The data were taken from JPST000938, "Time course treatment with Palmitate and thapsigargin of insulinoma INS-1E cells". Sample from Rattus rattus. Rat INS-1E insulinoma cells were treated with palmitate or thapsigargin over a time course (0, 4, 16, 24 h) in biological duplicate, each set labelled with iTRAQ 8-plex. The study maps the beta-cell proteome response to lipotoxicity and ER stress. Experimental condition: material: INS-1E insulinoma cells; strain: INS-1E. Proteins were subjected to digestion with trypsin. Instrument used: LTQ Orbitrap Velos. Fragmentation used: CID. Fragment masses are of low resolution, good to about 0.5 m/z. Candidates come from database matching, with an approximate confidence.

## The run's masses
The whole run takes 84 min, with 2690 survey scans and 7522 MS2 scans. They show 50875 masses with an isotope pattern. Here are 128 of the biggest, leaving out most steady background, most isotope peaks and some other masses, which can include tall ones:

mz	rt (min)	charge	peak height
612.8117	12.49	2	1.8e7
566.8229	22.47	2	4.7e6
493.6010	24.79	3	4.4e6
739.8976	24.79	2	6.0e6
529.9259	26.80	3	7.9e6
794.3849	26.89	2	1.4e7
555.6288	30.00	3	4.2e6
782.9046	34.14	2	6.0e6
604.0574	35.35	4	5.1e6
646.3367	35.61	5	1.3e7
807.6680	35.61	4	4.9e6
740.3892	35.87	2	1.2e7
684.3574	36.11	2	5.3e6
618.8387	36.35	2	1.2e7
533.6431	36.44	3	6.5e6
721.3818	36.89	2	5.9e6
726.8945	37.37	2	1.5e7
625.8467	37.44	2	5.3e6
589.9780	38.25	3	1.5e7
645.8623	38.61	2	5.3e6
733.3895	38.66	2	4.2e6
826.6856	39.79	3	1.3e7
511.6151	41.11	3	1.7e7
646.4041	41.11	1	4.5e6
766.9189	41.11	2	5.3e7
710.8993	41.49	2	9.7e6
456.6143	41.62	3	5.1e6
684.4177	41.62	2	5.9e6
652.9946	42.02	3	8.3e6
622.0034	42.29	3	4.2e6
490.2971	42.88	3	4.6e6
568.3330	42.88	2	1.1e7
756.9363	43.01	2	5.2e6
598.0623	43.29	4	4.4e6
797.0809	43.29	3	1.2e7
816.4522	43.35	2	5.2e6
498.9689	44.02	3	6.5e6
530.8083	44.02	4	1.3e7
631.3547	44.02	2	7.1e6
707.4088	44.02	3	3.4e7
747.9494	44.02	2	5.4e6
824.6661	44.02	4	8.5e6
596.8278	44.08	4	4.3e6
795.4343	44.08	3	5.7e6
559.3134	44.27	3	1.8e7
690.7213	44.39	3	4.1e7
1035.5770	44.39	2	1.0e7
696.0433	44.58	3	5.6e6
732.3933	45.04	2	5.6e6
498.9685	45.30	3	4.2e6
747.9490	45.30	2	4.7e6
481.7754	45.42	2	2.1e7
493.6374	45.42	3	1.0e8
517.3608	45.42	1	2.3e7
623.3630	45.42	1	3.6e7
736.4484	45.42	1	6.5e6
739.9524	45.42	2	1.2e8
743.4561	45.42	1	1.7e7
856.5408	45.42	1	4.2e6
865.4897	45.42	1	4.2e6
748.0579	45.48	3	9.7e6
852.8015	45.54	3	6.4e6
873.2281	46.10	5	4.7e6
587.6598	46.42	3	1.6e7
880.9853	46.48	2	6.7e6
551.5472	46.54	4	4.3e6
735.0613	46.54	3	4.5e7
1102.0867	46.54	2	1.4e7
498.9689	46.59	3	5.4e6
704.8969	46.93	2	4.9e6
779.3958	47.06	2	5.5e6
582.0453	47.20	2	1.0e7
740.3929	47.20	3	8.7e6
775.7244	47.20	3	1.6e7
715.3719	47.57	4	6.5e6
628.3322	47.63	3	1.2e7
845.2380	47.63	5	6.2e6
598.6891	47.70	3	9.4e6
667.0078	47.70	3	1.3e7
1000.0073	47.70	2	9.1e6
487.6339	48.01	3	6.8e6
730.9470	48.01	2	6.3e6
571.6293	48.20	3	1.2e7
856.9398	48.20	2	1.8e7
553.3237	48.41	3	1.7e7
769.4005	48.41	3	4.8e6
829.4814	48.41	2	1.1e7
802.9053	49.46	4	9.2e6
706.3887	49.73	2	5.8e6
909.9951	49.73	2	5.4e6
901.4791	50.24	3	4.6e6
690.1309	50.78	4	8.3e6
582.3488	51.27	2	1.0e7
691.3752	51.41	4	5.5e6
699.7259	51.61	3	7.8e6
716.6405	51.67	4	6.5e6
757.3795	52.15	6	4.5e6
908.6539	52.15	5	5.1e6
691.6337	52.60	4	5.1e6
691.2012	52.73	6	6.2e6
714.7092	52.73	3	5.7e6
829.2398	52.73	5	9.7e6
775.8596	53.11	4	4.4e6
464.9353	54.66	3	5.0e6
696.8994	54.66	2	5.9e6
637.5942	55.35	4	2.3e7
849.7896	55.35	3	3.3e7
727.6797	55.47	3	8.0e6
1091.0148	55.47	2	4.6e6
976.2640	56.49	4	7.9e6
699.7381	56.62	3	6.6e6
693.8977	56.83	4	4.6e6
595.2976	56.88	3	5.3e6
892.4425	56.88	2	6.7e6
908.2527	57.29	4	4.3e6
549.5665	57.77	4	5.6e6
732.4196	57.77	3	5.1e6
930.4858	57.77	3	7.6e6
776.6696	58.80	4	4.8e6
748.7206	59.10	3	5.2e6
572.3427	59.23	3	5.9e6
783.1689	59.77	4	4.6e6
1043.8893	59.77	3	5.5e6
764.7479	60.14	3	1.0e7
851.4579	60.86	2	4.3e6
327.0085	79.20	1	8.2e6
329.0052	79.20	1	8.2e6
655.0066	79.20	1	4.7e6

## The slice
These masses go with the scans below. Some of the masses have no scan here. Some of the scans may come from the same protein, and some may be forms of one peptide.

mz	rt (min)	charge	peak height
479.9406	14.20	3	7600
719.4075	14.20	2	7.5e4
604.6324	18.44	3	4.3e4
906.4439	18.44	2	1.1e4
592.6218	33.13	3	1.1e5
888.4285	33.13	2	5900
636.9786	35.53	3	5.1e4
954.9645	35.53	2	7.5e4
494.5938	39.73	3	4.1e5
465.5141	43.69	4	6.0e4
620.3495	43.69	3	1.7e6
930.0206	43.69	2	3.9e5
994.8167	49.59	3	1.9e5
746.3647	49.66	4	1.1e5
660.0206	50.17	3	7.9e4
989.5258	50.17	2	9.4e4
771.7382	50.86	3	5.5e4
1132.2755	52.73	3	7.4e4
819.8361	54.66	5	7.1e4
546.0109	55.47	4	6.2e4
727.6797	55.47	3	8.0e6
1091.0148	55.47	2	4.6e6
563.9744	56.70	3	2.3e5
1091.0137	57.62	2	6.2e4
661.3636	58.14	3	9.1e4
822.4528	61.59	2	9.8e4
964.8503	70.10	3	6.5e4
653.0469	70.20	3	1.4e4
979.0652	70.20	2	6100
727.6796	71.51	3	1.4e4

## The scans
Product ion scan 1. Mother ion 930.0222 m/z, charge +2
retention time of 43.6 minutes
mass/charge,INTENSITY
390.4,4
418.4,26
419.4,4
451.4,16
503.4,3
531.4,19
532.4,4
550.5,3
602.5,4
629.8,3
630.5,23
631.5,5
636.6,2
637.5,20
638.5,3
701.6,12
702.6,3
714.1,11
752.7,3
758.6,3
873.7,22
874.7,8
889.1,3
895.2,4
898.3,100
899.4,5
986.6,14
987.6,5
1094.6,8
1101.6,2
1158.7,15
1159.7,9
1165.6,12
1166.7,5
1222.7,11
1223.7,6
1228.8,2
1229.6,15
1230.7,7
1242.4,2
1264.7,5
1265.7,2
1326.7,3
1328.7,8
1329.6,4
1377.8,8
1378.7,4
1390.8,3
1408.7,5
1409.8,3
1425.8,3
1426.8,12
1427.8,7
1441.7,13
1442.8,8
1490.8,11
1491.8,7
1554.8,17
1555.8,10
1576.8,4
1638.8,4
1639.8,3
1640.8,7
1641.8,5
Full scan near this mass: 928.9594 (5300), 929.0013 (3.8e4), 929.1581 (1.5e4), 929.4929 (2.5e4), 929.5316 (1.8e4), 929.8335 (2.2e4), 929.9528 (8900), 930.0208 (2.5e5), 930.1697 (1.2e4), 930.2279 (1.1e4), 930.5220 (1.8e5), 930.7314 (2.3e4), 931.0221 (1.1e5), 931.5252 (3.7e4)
Candidate: [iTRAQ8plex]-ILVAGDSM[Oxidation]DSVK[iTRAQ8plex] (secure, 99%)
Identified fragments: 451.4 = y1, 550.5 = y2, 637.5 = y3, 986.6 = y6, 1101.6 = y7, 1158.7 = y8, 1229.6 = y9, 1328.7 = y10, 1441.7 = y11, 418.4 = b1, 531.4 = b2, 630.5 = b3, 701.6 = b4, 758.6 = b5, 873.7 = b6, 1222.7 = b9, 1408.7 = b11, 1390.8 = b11-H2O, 390.4 = a1, 503.4 = a2, 602.5 = a3, 419.4 = b1 isotope, 631.5 = b3 isotope, 638.5 = y3 isotope, 702.6 = b4 isotope, 874.7 = b6 isotope, 987.6 = y6 isotope, 1159.7 = y8 isotope, 1223.7 = b9 isotope, 1230.7 = y9 isotope, 1329.6 = y10 isotope, 1409.8 = b11 isotope, 1442.8 = y11 isotope

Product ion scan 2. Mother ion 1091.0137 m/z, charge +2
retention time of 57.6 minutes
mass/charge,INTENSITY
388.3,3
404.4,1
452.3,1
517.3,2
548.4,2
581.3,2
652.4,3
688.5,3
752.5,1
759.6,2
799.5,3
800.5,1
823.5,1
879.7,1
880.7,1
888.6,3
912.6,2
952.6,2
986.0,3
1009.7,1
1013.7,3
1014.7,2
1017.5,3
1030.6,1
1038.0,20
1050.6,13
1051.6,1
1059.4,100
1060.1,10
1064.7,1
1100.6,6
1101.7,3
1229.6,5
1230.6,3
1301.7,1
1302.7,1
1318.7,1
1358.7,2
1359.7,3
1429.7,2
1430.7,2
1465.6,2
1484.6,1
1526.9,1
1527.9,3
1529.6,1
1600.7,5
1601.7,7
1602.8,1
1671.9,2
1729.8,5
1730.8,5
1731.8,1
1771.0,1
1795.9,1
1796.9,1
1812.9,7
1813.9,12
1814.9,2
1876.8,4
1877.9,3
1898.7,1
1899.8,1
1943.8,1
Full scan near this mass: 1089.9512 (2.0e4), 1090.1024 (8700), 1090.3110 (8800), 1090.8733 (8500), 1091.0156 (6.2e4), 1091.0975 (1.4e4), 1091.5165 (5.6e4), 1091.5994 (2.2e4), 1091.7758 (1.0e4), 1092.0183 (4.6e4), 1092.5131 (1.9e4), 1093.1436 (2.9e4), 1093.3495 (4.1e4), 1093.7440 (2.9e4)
Candidate: [iTRAQ8plex]-M[Oxidation]EGNAEESTLFC[Carbamidomethyl]FAVR (probable, 90%)
Identified fragments: 652.4 = y5, 799.5 = y6, 912.6 = y7, 1013.7 = y8, 1100.6 = y9, 1229.6 = y10, 1358.7 = y11, 1429.7 = y12, 1600.7 = y14, 1729.8 = y15, 452.3 = b1, 581.3 = b2, 952.6 = b6, 1671.9 = b12-H2O, 800.5 = y6 isotope, 1014.7 = y8 isotope, 1101.7 = y9 isotope, 1230.6 = y10 isotope, 1430.7 = y12 isotope, 1730.8 = y15 isotope

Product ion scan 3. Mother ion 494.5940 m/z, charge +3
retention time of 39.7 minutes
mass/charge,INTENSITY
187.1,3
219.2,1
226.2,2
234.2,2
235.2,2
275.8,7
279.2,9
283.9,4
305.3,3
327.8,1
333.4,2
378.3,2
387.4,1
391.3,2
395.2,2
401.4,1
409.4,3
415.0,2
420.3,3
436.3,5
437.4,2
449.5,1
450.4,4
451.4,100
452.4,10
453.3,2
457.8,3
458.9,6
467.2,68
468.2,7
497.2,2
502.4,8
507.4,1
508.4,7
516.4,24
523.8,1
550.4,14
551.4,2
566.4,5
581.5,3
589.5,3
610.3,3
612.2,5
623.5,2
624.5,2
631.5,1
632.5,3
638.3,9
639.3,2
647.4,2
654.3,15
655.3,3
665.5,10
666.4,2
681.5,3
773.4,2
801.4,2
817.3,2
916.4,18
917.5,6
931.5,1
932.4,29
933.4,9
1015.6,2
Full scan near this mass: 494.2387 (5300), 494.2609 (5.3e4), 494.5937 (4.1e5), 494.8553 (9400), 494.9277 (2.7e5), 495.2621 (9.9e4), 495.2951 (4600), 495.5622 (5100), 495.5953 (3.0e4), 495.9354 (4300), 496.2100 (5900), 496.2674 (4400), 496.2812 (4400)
Candidate: [iTRAQ8plex]-YEGFDDK[iTRAQ8plex] (favoured, 75%); or something unlisted (outside chance, 25%)
Identified fragments: 451.4 = y1, 226.2 = y1++, 566.4 = y2, 283.9 = y2++, 681.5 = y3, 654.3 = b3, 801.4 = b4, 916.4 = b5, 458.9 = b5++, 516.4 = b6++, 452.4 = y1 isotope, 655.3 = b3 isotope, 917.5 = b5 isotope

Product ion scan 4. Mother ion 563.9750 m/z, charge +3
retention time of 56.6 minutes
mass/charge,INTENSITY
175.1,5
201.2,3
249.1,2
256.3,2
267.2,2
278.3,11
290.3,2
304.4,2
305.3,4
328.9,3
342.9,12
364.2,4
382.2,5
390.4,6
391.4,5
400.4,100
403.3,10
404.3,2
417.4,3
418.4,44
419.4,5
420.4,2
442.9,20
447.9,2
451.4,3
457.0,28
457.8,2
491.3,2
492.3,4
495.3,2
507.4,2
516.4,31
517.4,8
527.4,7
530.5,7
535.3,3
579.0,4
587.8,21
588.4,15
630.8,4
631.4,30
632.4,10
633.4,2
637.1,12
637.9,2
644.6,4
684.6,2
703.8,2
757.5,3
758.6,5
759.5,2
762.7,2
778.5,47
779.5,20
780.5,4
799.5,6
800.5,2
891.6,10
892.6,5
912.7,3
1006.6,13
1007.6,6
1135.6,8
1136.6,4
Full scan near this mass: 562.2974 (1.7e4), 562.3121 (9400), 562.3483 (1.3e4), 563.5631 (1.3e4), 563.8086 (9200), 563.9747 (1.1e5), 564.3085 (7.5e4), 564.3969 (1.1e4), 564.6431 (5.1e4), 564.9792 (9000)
Candidate: [iTRAQ8plex]-IHEDIFDIIDR (secure, 99%)
Identified fragments: 175.1 = y1, 403.3 = y3, 516.4 = y4, 631.4 = y5, 778.5 = y6, 891.6 = y7, 1006.6 = y8, 1135.6 = y9, 637.1 = y10++, 418.4 = b1, 278.3 = b2++, 342.9 = b3++, 799.5 = b4, 400.4 = b4++, 912.7 = b5, 457.0 = b5++, 530.5 = b6++, 587.8 = b7++, 644.6 = b8++, 758.6 = b10++, 579.0 = b7-H2O++, 390.4 = a1, 527.4 = a2, 404.3 = y3 isotope, 419.4 = b1 isotope, 517.4 = y4 isotope, 632.4 = y5 isotope, 779.5 = y6 isotope, 800.5 = b4 isotope, 892.6 = y7 isotope, 1007.6 = y8 isotope, 1136.6 = y9 isotope

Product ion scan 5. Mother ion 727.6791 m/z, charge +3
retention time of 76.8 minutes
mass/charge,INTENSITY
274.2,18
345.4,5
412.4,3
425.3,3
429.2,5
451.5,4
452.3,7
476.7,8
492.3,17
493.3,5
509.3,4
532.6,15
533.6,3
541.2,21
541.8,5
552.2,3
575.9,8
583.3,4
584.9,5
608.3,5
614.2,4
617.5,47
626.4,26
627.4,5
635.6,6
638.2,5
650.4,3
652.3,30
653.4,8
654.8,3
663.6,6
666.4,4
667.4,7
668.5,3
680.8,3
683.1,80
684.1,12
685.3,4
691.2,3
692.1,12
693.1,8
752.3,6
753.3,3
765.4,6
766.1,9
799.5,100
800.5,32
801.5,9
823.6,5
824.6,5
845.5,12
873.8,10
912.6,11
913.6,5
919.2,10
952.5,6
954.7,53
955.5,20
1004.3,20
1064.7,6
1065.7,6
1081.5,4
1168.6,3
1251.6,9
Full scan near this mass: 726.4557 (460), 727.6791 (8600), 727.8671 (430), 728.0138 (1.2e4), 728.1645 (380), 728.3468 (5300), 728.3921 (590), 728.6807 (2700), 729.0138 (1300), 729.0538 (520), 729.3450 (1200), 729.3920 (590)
Same neutral mass as scan 2, in a different charge state, but 19 min later. Recurring here: scan 2's b1, b6, y5, y6 and y7.
Candidate: [iTRAQ8plex]-M[Oxidation]EGNAEESTLFC[Carbamidomethyl]FAVR (secure, 99%)
Identified fragments: 274.2 = y2, 492.3 = y4, 652.3 = y5, 799.5 = y6, 912.6 = y7, 452.3 = b1, 638.2 = b3, 752.3 = b4, 952.5 = b6, 1081.5 = b7, 1168.6 = b8, 584.9 = b8++, 692.1 = b10++, 765.4 = b11++, 845.5 = b12++, 919.2 = b13++, 954.7 = b14++, 1004.3 = b15++, 1251.6 = b9-H2O, 626.4 = b9-H2O++, 683.1 = b10-H2O++, 493.3 = y4 isotope, 653.4 = y5 isotope, 753.3 = b4 isotope, 800.5 = y6 isotope, 913.6 = y7 isotope

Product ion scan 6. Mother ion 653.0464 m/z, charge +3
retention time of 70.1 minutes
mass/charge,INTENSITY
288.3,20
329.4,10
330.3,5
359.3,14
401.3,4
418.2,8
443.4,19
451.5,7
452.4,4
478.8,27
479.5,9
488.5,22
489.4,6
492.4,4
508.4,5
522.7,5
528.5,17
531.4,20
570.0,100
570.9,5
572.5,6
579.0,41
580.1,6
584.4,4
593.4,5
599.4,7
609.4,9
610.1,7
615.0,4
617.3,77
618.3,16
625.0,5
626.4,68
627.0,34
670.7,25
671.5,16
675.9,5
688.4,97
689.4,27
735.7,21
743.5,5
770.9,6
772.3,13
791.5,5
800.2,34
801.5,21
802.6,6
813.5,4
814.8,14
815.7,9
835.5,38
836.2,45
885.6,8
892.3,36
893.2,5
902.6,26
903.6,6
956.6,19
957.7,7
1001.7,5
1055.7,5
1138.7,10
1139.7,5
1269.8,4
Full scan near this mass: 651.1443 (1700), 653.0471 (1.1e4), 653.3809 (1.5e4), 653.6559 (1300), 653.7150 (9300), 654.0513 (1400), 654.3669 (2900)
Candidate: [iTRAQ8plex]-LAGPELAVTLAEEALR (secure, 99%)
Identified fragments: 288.3 = y2, 359.3 = y3, 488.5 = y4, 617.3 = y5, 688.4 = y6, 801.5 = y7, 401.3 = y7++, 902.6 = y8, 1001.7 = y9, 593.4 = y11++, 418.2 = b1, 885.6 = b6, 956.6 = b7, 579.0 = b9++, 1269.8 = b10, 735.7 = b12++, 800.2 = b13++, 835.5 = b14++, 892.3 = b15++, 599.4 = y5-H2O, 492.4 = y9-H2O++, 584.4 = y11-H2O++, 1138.7 = b9-H2O, 570.0 = b9-H2O++, 626.4 = b10-H2O++, 528.5 = b3-H2O or b8++, 618.3 = y5 isotope, 689.4 = y6 isotope, 802.6 = y7 isotope, 903.6 = y8 isotope, 957.7 = b7 isotope, 1139.7 = b9-H2O isotope

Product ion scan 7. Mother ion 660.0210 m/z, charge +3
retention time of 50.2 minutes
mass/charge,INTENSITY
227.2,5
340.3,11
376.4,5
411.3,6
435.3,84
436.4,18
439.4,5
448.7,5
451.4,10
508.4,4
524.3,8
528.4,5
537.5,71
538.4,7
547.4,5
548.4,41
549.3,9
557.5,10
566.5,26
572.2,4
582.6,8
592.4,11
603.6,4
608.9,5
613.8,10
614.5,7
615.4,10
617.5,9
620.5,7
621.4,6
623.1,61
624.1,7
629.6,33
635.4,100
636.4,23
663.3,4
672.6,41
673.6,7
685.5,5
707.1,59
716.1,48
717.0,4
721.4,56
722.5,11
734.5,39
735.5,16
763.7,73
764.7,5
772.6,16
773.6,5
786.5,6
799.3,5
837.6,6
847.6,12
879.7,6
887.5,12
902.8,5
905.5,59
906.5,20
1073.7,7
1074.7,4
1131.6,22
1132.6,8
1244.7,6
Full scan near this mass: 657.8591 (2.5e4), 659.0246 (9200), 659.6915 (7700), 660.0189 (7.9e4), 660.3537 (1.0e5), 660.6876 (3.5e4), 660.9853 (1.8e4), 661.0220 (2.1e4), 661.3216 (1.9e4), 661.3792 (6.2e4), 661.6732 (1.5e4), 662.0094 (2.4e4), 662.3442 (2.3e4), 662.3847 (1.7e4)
Candidate: [iTRAQ8plex]-ASEEPSPELVSLPYR (secure, 99%)
Identified fragments: 435.3 = y3, 548.4 = y4, 635.4 = y5, 734.5 = y6, 847.6 = y7, 1073.7 = y9, 537.5 = y9++, 629.6 = y11++, 376.4 = b1, 592.4 = b3, 721.4 = b4, 905.5 = b6, 1131.6 = b8, 566.5 = b8++, 1244.7 = b9, 623.1 = b9++, 672.6 = b10++, 716.1 = b11++, 772.6 = b12++, 902.8 = b14++, 617.5 = y5-H2O, 528.4 = y9-H2O++, 620.5 = y11-H2O++, 887.5 = b6-H2O, 557.5 = b8-H2O++, 613.8 = b9-H2O++, 707.1 = b11-H2O++, 763.7 = b12-H2O++, 436.4 = y3 isotope, 549.3 = y4 isotope, 636.4 = y5 isotope, 722.5 = b4 isotope, 735.5 = y6 isotope, 906.5 = b6 isotope, 1074.7 = y9 isotope, 1132.6 = b8 isotope

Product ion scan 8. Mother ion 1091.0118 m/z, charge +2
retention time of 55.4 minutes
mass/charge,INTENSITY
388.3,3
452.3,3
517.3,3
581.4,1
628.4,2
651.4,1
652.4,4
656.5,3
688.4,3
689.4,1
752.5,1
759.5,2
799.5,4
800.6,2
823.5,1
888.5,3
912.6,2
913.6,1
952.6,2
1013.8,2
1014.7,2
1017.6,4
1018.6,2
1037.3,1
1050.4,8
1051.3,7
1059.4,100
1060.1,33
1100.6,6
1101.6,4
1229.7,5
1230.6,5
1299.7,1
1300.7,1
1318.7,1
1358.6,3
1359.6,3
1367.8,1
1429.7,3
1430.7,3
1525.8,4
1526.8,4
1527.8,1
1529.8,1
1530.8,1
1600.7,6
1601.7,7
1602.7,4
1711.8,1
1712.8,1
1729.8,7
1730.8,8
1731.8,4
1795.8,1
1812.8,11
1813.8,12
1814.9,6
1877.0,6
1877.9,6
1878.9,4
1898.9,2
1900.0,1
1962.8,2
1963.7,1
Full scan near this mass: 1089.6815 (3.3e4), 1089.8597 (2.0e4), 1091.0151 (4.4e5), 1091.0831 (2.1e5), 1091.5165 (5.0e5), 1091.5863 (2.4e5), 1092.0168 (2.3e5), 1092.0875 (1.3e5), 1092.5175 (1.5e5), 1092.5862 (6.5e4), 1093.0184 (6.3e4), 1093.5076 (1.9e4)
The same precursor as scan 2, but 2 min earlier. Shared peaks include scan 2's y7, y8, y9, y10, y11, y12, y14 and y15.
Candidate: [iTRAQ8plex]-M[Oxidation]EGNAEESTLFC[Carbamidomethyl]FAVR (probable, 90%)
Identified fragments: 652.4 = y5, 799.5 = y6, 912.6 = y7, 1013.8 = y8, 1100.6 = y9, 1229.7 = y10, 1358.6 = y11, 1429.7 = y12, 1600.7 = y14, 1729.8 = y15, 452.3 = b1, 952.6 = b6, 1529.8 = b11, 1525.8 = y13-H2O, 800.6 = y6 isotope, 913.6 = y7 isotope, 1014.7 = y8 isotope, 1101.6 = y9 isotope, 1230.6 = y10 isotope, 1359.6 = y11 isotope, 1430.7 = y12 isotope, 1601.7 = y14 isotope, 1730.8 = y15 isotope

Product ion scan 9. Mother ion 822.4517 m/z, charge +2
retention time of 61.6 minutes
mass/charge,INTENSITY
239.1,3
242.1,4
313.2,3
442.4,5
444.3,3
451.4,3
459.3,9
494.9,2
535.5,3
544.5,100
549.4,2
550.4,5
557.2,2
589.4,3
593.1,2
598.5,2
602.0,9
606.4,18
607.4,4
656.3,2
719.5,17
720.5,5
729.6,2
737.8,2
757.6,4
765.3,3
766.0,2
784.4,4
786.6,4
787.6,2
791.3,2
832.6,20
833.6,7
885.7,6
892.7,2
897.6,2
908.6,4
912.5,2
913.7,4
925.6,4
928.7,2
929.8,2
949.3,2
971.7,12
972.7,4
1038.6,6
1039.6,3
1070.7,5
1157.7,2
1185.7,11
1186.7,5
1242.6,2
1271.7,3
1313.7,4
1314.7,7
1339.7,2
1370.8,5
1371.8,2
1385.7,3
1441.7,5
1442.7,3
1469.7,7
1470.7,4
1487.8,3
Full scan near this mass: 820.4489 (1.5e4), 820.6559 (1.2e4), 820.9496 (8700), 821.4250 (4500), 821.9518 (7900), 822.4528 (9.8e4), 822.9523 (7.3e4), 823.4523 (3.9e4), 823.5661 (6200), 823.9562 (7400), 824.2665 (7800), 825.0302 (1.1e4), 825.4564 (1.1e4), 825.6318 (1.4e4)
Candidate: [Acetyl]-AGAAEDVRLLFGAGVR (probable, 90%)
Identified fragments: 459.3 = y5, 606.4 = y6, 719.5 = y7, 832.6 = y8, 494.9 = y9++, 544.5 = y10++, 602.0 = y11++, 766.0 = y15++, 242.1 = b3, 313.2 = b4, 557.2 = b6, 656.3 = b7, 925.6 = b9, 1038.6 = b10, 1185.7 = b11, 1242.6 = b12, 1313.7 = b13, 1370.8 = b14, 1469.7 = b15, 589.4 = y6-NH3, 971.7 = y9-NH3, 1070.7 = y10-NH3, 1314.7 = y12-NH3, 1385.7 = y13-NH3, 784.4 = a8, 1157.7 = a11, 607.4 = y6 isotope, 720.5 = y7 isotope, 833.6 = y8 isotope, 972.7 = y9-NH3 isotope, 1039.6 = b10 isotope, 1186.7 = b11 isotope, 1371.8 = b14 isotope, 1470.7 = b15 isotope

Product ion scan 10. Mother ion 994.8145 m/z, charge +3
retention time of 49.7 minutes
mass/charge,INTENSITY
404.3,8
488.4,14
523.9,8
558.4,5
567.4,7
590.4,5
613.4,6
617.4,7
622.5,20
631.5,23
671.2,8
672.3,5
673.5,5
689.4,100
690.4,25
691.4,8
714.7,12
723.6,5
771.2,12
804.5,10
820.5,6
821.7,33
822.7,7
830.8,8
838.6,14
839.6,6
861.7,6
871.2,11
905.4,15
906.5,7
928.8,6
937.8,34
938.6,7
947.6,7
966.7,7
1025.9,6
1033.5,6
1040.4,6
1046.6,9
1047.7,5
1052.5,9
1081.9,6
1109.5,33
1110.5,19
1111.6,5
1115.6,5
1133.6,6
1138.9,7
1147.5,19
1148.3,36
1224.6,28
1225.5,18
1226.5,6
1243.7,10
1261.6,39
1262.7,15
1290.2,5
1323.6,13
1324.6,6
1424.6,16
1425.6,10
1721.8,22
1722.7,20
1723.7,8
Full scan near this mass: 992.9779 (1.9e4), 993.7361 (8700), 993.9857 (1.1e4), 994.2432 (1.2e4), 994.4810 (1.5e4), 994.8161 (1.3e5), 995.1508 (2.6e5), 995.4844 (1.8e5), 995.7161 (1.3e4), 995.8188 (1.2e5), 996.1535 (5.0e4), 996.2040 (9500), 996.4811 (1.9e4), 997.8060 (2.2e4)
Candidate: [iTRAQ8plex]-VGETFHASQPSLTVDGFTDPSNSER (secure, 99%)
Identified fragments: 689.4 = y6, 804.5 = y7, 905.4 = y8, 1052.5 = y9, 1109.5 = y10, 1224.6 = y11, 1323.6 = y12, 1424.6 = y13, 1721.8 = y16, 861.7 = y16++, 1290.2 = y24++, 404.3 = b1, 590.4 = b3, 838.6 = b5, 1046.6 = b7, 523.9 = b7++, 1133.6 = b8, 567.4 = b8++, 631.5 = b9++, 723.6 = b11++, 830.8 = b13++, 937.8 = b15++, 1147.5 = b19++, 820.5 = b5-H2O, 1115.6 = b8-H2O, 1243.7 = b9-H2O, 771.2 = b12-H2O++, 821.7 = b13-H2O++, 871.2 = b14-H2O++, 947.6 = a6, 488.4 = b6++ or y4-NH3, 1261.6 = b9 or y23++, 690.4 = y6 isotope, 839.6 = b5 isotope, 906.5 = y8 isotope, 1047.7 = b7 isotope, 1110.5 = y10 isotope, 1225.5 = y11 isotope, 1324.6 = y12 isotope, 1425.6 = y13 isotope, 1722.7 = y16 isotope

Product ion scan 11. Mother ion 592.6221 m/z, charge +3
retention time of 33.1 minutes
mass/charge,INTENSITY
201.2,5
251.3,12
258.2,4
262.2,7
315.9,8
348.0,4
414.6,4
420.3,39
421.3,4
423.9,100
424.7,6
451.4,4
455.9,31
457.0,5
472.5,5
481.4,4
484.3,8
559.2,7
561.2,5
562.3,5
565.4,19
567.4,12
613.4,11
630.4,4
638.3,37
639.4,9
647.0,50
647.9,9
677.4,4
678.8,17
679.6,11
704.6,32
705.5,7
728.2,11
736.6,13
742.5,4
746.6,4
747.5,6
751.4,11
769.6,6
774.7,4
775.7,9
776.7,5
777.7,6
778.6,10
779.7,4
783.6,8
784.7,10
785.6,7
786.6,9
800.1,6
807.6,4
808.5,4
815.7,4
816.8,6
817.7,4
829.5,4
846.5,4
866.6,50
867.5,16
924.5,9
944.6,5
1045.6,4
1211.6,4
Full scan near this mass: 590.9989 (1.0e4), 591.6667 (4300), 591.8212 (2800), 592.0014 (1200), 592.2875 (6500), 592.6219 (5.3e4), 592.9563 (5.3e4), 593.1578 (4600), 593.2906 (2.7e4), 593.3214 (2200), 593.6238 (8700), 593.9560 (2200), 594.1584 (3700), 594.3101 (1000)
Candidate: [iTRAQ8plex]-DFALDSEESRM[Oxidation]R (secure, 99%)
Identified fragments: 565.4 = y4, 455.9 = y7++, 678.8 = y11++, 420.3 = b1, 567.4 = b2, 638.3 = b3, 751.4 = b4, 866.6 = b5, 1211.6 = b8, 728.2 = b10++, 677.4 = y5-NH3, 421.3 = b1 isotope, 639.4 = b3 isotope, 867.5 = b5 isotope

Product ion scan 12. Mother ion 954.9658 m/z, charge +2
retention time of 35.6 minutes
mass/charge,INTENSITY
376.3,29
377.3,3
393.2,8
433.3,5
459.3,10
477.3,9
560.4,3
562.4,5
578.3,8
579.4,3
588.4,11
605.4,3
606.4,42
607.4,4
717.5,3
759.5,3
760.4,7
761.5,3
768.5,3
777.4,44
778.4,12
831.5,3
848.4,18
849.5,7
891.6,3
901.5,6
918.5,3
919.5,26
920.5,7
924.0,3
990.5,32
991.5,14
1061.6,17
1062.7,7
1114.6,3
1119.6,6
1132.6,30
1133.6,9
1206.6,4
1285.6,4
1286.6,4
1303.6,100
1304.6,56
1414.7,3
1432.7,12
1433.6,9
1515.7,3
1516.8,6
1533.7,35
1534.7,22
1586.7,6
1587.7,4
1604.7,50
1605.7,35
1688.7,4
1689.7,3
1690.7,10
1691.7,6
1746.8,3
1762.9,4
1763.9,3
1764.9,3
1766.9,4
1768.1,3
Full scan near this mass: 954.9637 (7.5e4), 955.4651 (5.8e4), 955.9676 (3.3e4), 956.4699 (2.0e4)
Candidate: [iTRAQ8plex]-ATEPSEAAAPTGEW[Dioxidation]R (probable, 90%)
Identified fragments: 393.2 = y2, 777.4 = y6, 848.4 = y7, 990.5 = y9, 1119.6 = y10, 560.4 = y10++, 1206.6 = y11, 1303.6 = y12, 1432.7 = y13, 1533.7 = y14, 376.3 = b1, 477.3 = b2, 606.4 = b3, 1061.6 = b8, 1132.6 = b9, 1516.8 = b13, 759.5 = y6-H2O, 760.4 = y6-NH3, 831.5 = y7-NH3, 1285.6 = y12-H2O, 1414.7 = y13-H2O, 1515.7 = y14-H2O, 459.3 = b2-H2O, 588.4 = b3-H2O, 1114.6 = b9-H2O, 578.3 = a3, 891.6 = a6, 919.5 = b6 or y8, 377.3 = b1 isotope, 607.4 = b3 isotope, 761.5 = y6-NH3 isotope, 778.4 = y6 isotope, 849.5 = y7 isotope, 991.5 = y9 isotope, 1062.7 = b8 isotope, 1133.6 = b9 isotope, 1304.6 = y12 isotope, 1433.6 = y13 isotope, 1534.7 = y14 isotope

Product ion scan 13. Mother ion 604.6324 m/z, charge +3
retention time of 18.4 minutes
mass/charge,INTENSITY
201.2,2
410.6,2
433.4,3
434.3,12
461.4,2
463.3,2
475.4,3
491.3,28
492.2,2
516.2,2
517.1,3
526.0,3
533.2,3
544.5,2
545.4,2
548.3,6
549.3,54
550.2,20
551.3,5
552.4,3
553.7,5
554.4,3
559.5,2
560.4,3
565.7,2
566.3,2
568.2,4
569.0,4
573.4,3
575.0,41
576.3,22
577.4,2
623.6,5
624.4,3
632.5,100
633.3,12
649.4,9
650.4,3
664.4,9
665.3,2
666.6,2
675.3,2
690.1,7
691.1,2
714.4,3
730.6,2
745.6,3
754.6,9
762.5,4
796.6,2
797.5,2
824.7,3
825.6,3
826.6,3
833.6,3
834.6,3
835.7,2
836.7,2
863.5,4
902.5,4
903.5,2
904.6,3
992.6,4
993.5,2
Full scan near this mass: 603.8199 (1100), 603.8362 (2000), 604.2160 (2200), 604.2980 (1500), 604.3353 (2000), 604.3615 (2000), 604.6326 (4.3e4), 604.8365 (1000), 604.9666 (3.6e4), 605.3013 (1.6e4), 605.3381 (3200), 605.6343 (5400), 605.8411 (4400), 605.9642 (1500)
Candidate: [iTRAQ8plex]-EDDRETLVSQC[Carbamidomethyl]R (secure, 99%)
Identified fragments: 463.3 = y3, 550.2 = y4, 649.4 = y5, 762.5 = y6, 863.5 = y7, 992.6 = y8, 575.0 = y9++, 632.5 = y10++, 434.3 = b1, 549.3 = b2, 664.4 = b3, 526.0 = b6++, 533.2 = y4-NH3, 551.3 = y4 isotope, 650.4 = y5 isotope, 665.3 = b3 isotope, 993.5 = y8 isotope

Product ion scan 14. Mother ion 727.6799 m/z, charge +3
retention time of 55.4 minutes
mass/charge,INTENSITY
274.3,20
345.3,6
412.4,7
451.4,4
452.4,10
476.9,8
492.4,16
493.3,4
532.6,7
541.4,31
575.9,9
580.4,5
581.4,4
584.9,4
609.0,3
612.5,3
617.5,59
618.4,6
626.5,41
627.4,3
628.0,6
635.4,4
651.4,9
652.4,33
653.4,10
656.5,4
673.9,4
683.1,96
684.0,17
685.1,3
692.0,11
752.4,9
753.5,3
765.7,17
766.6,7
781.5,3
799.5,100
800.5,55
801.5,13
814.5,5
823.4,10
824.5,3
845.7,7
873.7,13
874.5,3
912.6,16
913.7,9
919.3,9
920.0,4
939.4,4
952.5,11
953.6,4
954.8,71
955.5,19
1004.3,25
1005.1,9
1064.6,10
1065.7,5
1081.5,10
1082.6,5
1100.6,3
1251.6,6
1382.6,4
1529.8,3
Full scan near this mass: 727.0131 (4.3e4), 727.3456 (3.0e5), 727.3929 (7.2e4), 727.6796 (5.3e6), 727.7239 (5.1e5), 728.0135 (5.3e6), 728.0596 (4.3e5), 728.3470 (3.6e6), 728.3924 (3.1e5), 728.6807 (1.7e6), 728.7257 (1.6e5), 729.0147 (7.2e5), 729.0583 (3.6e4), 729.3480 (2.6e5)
Same precursor as scan 5, but 21 min earlier. Recurring here: that scan's b13++, b14++, b15++, y2, y4, y5, y6 and y7.
Candidate: [iTRAQ8plex]-M[Oxidation]EGNAEESTLFC[Carbamidomethyl]FAVR (secure, 99%)
Identified fragments: 274.3 = y2, 345.3 = y3, 492.4 = y4, 652.4 = y5, 799.5 = y6, 912.6 = y7, 1100.6 = y9, 452.4 = b1, 581.4 = b2, 752.4 = b4, 823.4 = b5, 952.5 = b6, 1081.5 = b7, 541.4 = b7++, 584.9 = b8++, 1382.6 = b10, 692.0 = b10++, 1529.8 = b11, 765.7 = b11++, 845.7 = b12++, 919.3 = b13++, 954.8 = b14++, 1004.3 = b15++, 781.5 = y6-H2O, 575.9 = b8-H2O++, 1251.6 = b9-H2O, 626.5 = b9-H2O++, 683.1 = b10-H2O++, 493.3 = y4 isotope, 653.4 = y5 isotope, 753.5 = b4 isotope, 800.5 = y6 isotope, 824.5 = b5 isotope, 913.7 = y7 isotope, 953.6 = b6 isotope, 1082.6 = b7 isotope

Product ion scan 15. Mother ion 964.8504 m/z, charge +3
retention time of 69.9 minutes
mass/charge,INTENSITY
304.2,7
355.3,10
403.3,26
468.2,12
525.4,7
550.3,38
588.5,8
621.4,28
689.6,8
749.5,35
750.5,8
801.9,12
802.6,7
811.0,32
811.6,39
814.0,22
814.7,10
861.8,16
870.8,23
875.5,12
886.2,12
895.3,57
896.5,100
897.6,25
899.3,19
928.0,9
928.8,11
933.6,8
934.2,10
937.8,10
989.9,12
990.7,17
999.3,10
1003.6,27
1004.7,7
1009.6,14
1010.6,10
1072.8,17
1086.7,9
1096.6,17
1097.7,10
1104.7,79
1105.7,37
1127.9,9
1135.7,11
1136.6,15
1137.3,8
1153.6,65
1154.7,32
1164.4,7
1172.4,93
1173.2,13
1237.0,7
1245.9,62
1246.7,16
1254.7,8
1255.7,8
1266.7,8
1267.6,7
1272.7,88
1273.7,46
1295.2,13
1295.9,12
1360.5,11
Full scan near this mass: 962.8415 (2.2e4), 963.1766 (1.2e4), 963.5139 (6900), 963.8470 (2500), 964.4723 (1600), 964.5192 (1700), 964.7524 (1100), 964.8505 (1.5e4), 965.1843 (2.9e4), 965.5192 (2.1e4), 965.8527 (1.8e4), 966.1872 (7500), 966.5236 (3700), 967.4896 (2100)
Candidate: [iTRAQ8plex]-GLLTGEQTPAPQELGSLFQAFVER (secure, 99%)
Identified fragments: 304.2 = y2, 403.3 = y3, 550.3 = y4, 621.4 = y5, 896.5 = y7, 1009.6 = y8, 1096.6 = y9, 1153.6 = y10, 811.0 = y14++, 895.3 = y16++, 588.5 = b3, 689.6 = b4, 875.5 = b6, 1003.6 = b7, 1104.7 = b8, 1272.7 = b10, 814.0 = b13++, 870.8 = b14++, 899.3 = b15++, 999.3 = b17++, 1072.8 = b18++, 1172.4 = b20++, 1245.9 = b21++, 1295.2 = b22++, 1135.7 = y10-H2O, 801.9 = y14-H2O++, 886.2 = y16-H2O++, 1086.7 = b8-H2O, 1254.7 = b10-H2O, 1255.7 = b10-NH3, 933.6 = b16-H2O++, 1127.9 = b19-H2O++, 1237.0 = b21-H2O++, 749.5 = y6 or b12++, 1136.6 = b19++ or y10-NH3, 897.6 = y7 isotope, 1004.7 = b7 isotope, 1010.6 = y8 isotope, 1097.7 = y9 isotope, 1105.7 = b8 isotope, 1154.7 = y10 isotope, 1273.7 = b10 isotope

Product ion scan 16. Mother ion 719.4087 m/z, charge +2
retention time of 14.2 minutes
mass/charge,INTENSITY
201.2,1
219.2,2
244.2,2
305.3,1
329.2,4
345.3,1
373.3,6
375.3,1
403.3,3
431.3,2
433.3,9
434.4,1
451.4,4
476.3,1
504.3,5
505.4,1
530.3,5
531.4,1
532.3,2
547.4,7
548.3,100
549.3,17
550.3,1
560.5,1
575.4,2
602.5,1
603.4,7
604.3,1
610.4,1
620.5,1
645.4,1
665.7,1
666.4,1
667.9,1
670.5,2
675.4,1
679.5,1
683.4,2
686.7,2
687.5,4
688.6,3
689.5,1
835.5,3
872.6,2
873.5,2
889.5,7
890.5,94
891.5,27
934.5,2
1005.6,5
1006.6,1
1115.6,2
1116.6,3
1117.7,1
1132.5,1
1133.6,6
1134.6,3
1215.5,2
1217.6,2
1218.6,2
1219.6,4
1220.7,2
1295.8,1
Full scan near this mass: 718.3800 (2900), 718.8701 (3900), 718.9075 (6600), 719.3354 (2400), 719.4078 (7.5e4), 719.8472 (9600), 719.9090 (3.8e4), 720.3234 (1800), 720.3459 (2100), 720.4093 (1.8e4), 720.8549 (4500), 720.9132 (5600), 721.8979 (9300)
Candidate: [iTRAQ8plex]-QAVDGDPK[iTRAQ8plex] (secure, 98%)
Identified fragments: 451.4 = y1, 548.3 = y2, 835.5 = y5, 934.5 = y6, 1005.6 = y7, 433.3 = b1, 504.3 = b2, 603.4 = b3, 890.5 = b6, 530.3 = y2-H2O, 872.6 = b6-H2O, 873.5 = b6-NH3, 505.4 = b2 isotope, 549.3 = y2 isotope, 604.3 = b3 isotope, 891.5 = b6 isotope, 1006.6 = y7 isotope

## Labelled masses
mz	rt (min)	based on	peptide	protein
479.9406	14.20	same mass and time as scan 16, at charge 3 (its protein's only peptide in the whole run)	[iTRAQ8plex]-QAVDGDPK[iTRAQ8plex]	Icam1 (rests on one peptide)
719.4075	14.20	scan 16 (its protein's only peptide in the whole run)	[iTRAQ8plex]-QAVDGDPK[iTRAQ8plex]	Icam1 (rests on one peptide)
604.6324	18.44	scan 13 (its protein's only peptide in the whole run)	[iTRAQ8plex]-EDDRETLVSQC[Carbamidomethyl]R	Anln (rests on one peptide)
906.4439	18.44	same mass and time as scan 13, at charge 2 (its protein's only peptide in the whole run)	[iTRAQ8plex]-EDDRETLVSQC[Carbamidomethyl]R	Anln (rests on one peptide)
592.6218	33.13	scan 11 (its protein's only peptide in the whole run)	[iTRAQ8plex]-DFALDSEESRM[Oxidation]R	Cnot1 (rests on one peptide)
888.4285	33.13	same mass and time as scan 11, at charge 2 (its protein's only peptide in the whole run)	[iTRAQ8plex]-DFALDSEESRM[Oxidation]R	Cnot1 (rests on one peptide)
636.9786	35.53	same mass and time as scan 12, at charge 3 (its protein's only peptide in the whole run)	[iTRAQ8plex]-ATEPSEAAAPTGEW[Dioxidation]R	Cnnm3 (rests on one peptide)
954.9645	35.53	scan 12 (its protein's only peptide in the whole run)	[iTRAQ8plex]-ATEPSEAAAPTGEW[Dioxidation]R	Cnnm3 (rests on one peptide)
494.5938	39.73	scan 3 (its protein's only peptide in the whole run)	[iTRAQ8plex]-YEGFDDK[iTRAQ8plex] (uncertain)	Atg2b, if the peptide is right (rests on one peptide)
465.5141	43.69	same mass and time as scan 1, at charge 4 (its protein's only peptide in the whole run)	[iTRAQ8plex]-ILVAGDSM[Oxidation]DSVK[iTRAQ8plex]	Ap2a1 (rests on one peptide)
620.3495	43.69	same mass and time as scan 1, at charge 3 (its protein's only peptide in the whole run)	[iTRAQ8plex]-ILVAGDSM[Oxidation]DSVK[iTRAQ8plex]	Ap2a1 (rests on one peptide)
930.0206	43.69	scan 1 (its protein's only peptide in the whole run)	[iTRAQ8plex]-ILVAGDSM[Oxidation]DSVK[iTRAQ8plex]	Ap2a1 (rests on one peptide)
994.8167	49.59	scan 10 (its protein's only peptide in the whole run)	[iTRAQ8plex]-VGETFHASQPSLTVDGFTDPSNSER	Smad2 (rests on one peptide)
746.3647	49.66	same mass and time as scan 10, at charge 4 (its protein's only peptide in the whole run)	[iTRAQ8plex]-VGETFHASQPSLTVDGFTDPSNSER	Smad2 (rests on one peptide)
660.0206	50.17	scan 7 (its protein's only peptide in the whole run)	[iTRAQ8plex]-ASEEPSPELVSLPYR	Chaf1b (rests on one peptide)
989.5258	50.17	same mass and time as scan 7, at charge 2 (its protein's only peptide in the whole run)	[iTRAQ8plex]-ASEEPSPELVSLPYR	Chaf1b (rests on one peptide)
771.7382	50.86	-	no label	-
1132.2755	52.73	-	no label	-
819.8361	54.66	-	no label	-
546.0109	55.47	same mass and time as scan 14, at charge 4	[iTRAQ8plex]-M[Oxidation]EGNAEESTLFC[Carbamidomethyl]FAVR	Cltc
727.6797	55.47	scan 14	[iTRAQ8plex]-M[Oxidation]EGNAEESTLFC[Carbamidomethyl]FAVR	Cltc
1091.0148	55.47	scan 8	[iTRAQ8plex]-M[Oxidation]EGNAEESTLFC[Carbamidomethyl]FAVR	Cltc
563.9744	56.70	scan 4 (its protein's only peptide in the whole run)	[iTRAQ8plex]-IHEDIFDIIDR	Tubg1 (rests on one peptide)
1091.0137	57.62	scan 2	[iTRAQ8plex]-M[Oxidation]EGNAEESTLFC[Carbamidomethyl]FAVR	Cltc
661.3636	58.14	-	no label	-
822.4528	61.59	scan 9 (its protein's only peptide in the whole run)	[Acetyl]-AGAAEDVRLLFGAGVR	Tsr2 (rests on one peptide)
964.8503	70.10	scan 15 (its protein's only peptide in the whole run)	[iTRAQ8plex]-GLLTGEQTPAPQELGSLFQAFVER	Scrn2 (rests on one peptide)
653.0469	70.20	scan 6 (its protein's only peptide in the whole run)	[iTRAQ8plex]-LAGPELAVTLAEEALR	Tarbp1 (rests on one peptide)
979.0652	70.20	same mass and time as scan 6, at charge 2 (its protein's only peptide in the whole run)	[iTRAQ8plex]-LAGPELAVTLAEEALR	Tarbp1 (rests on one peptide)
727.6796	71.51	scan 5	[iTRAQ8plex]-M[Oxidation]EGNAEESTLFC[Carbamidomethyl]FAVR	Cltc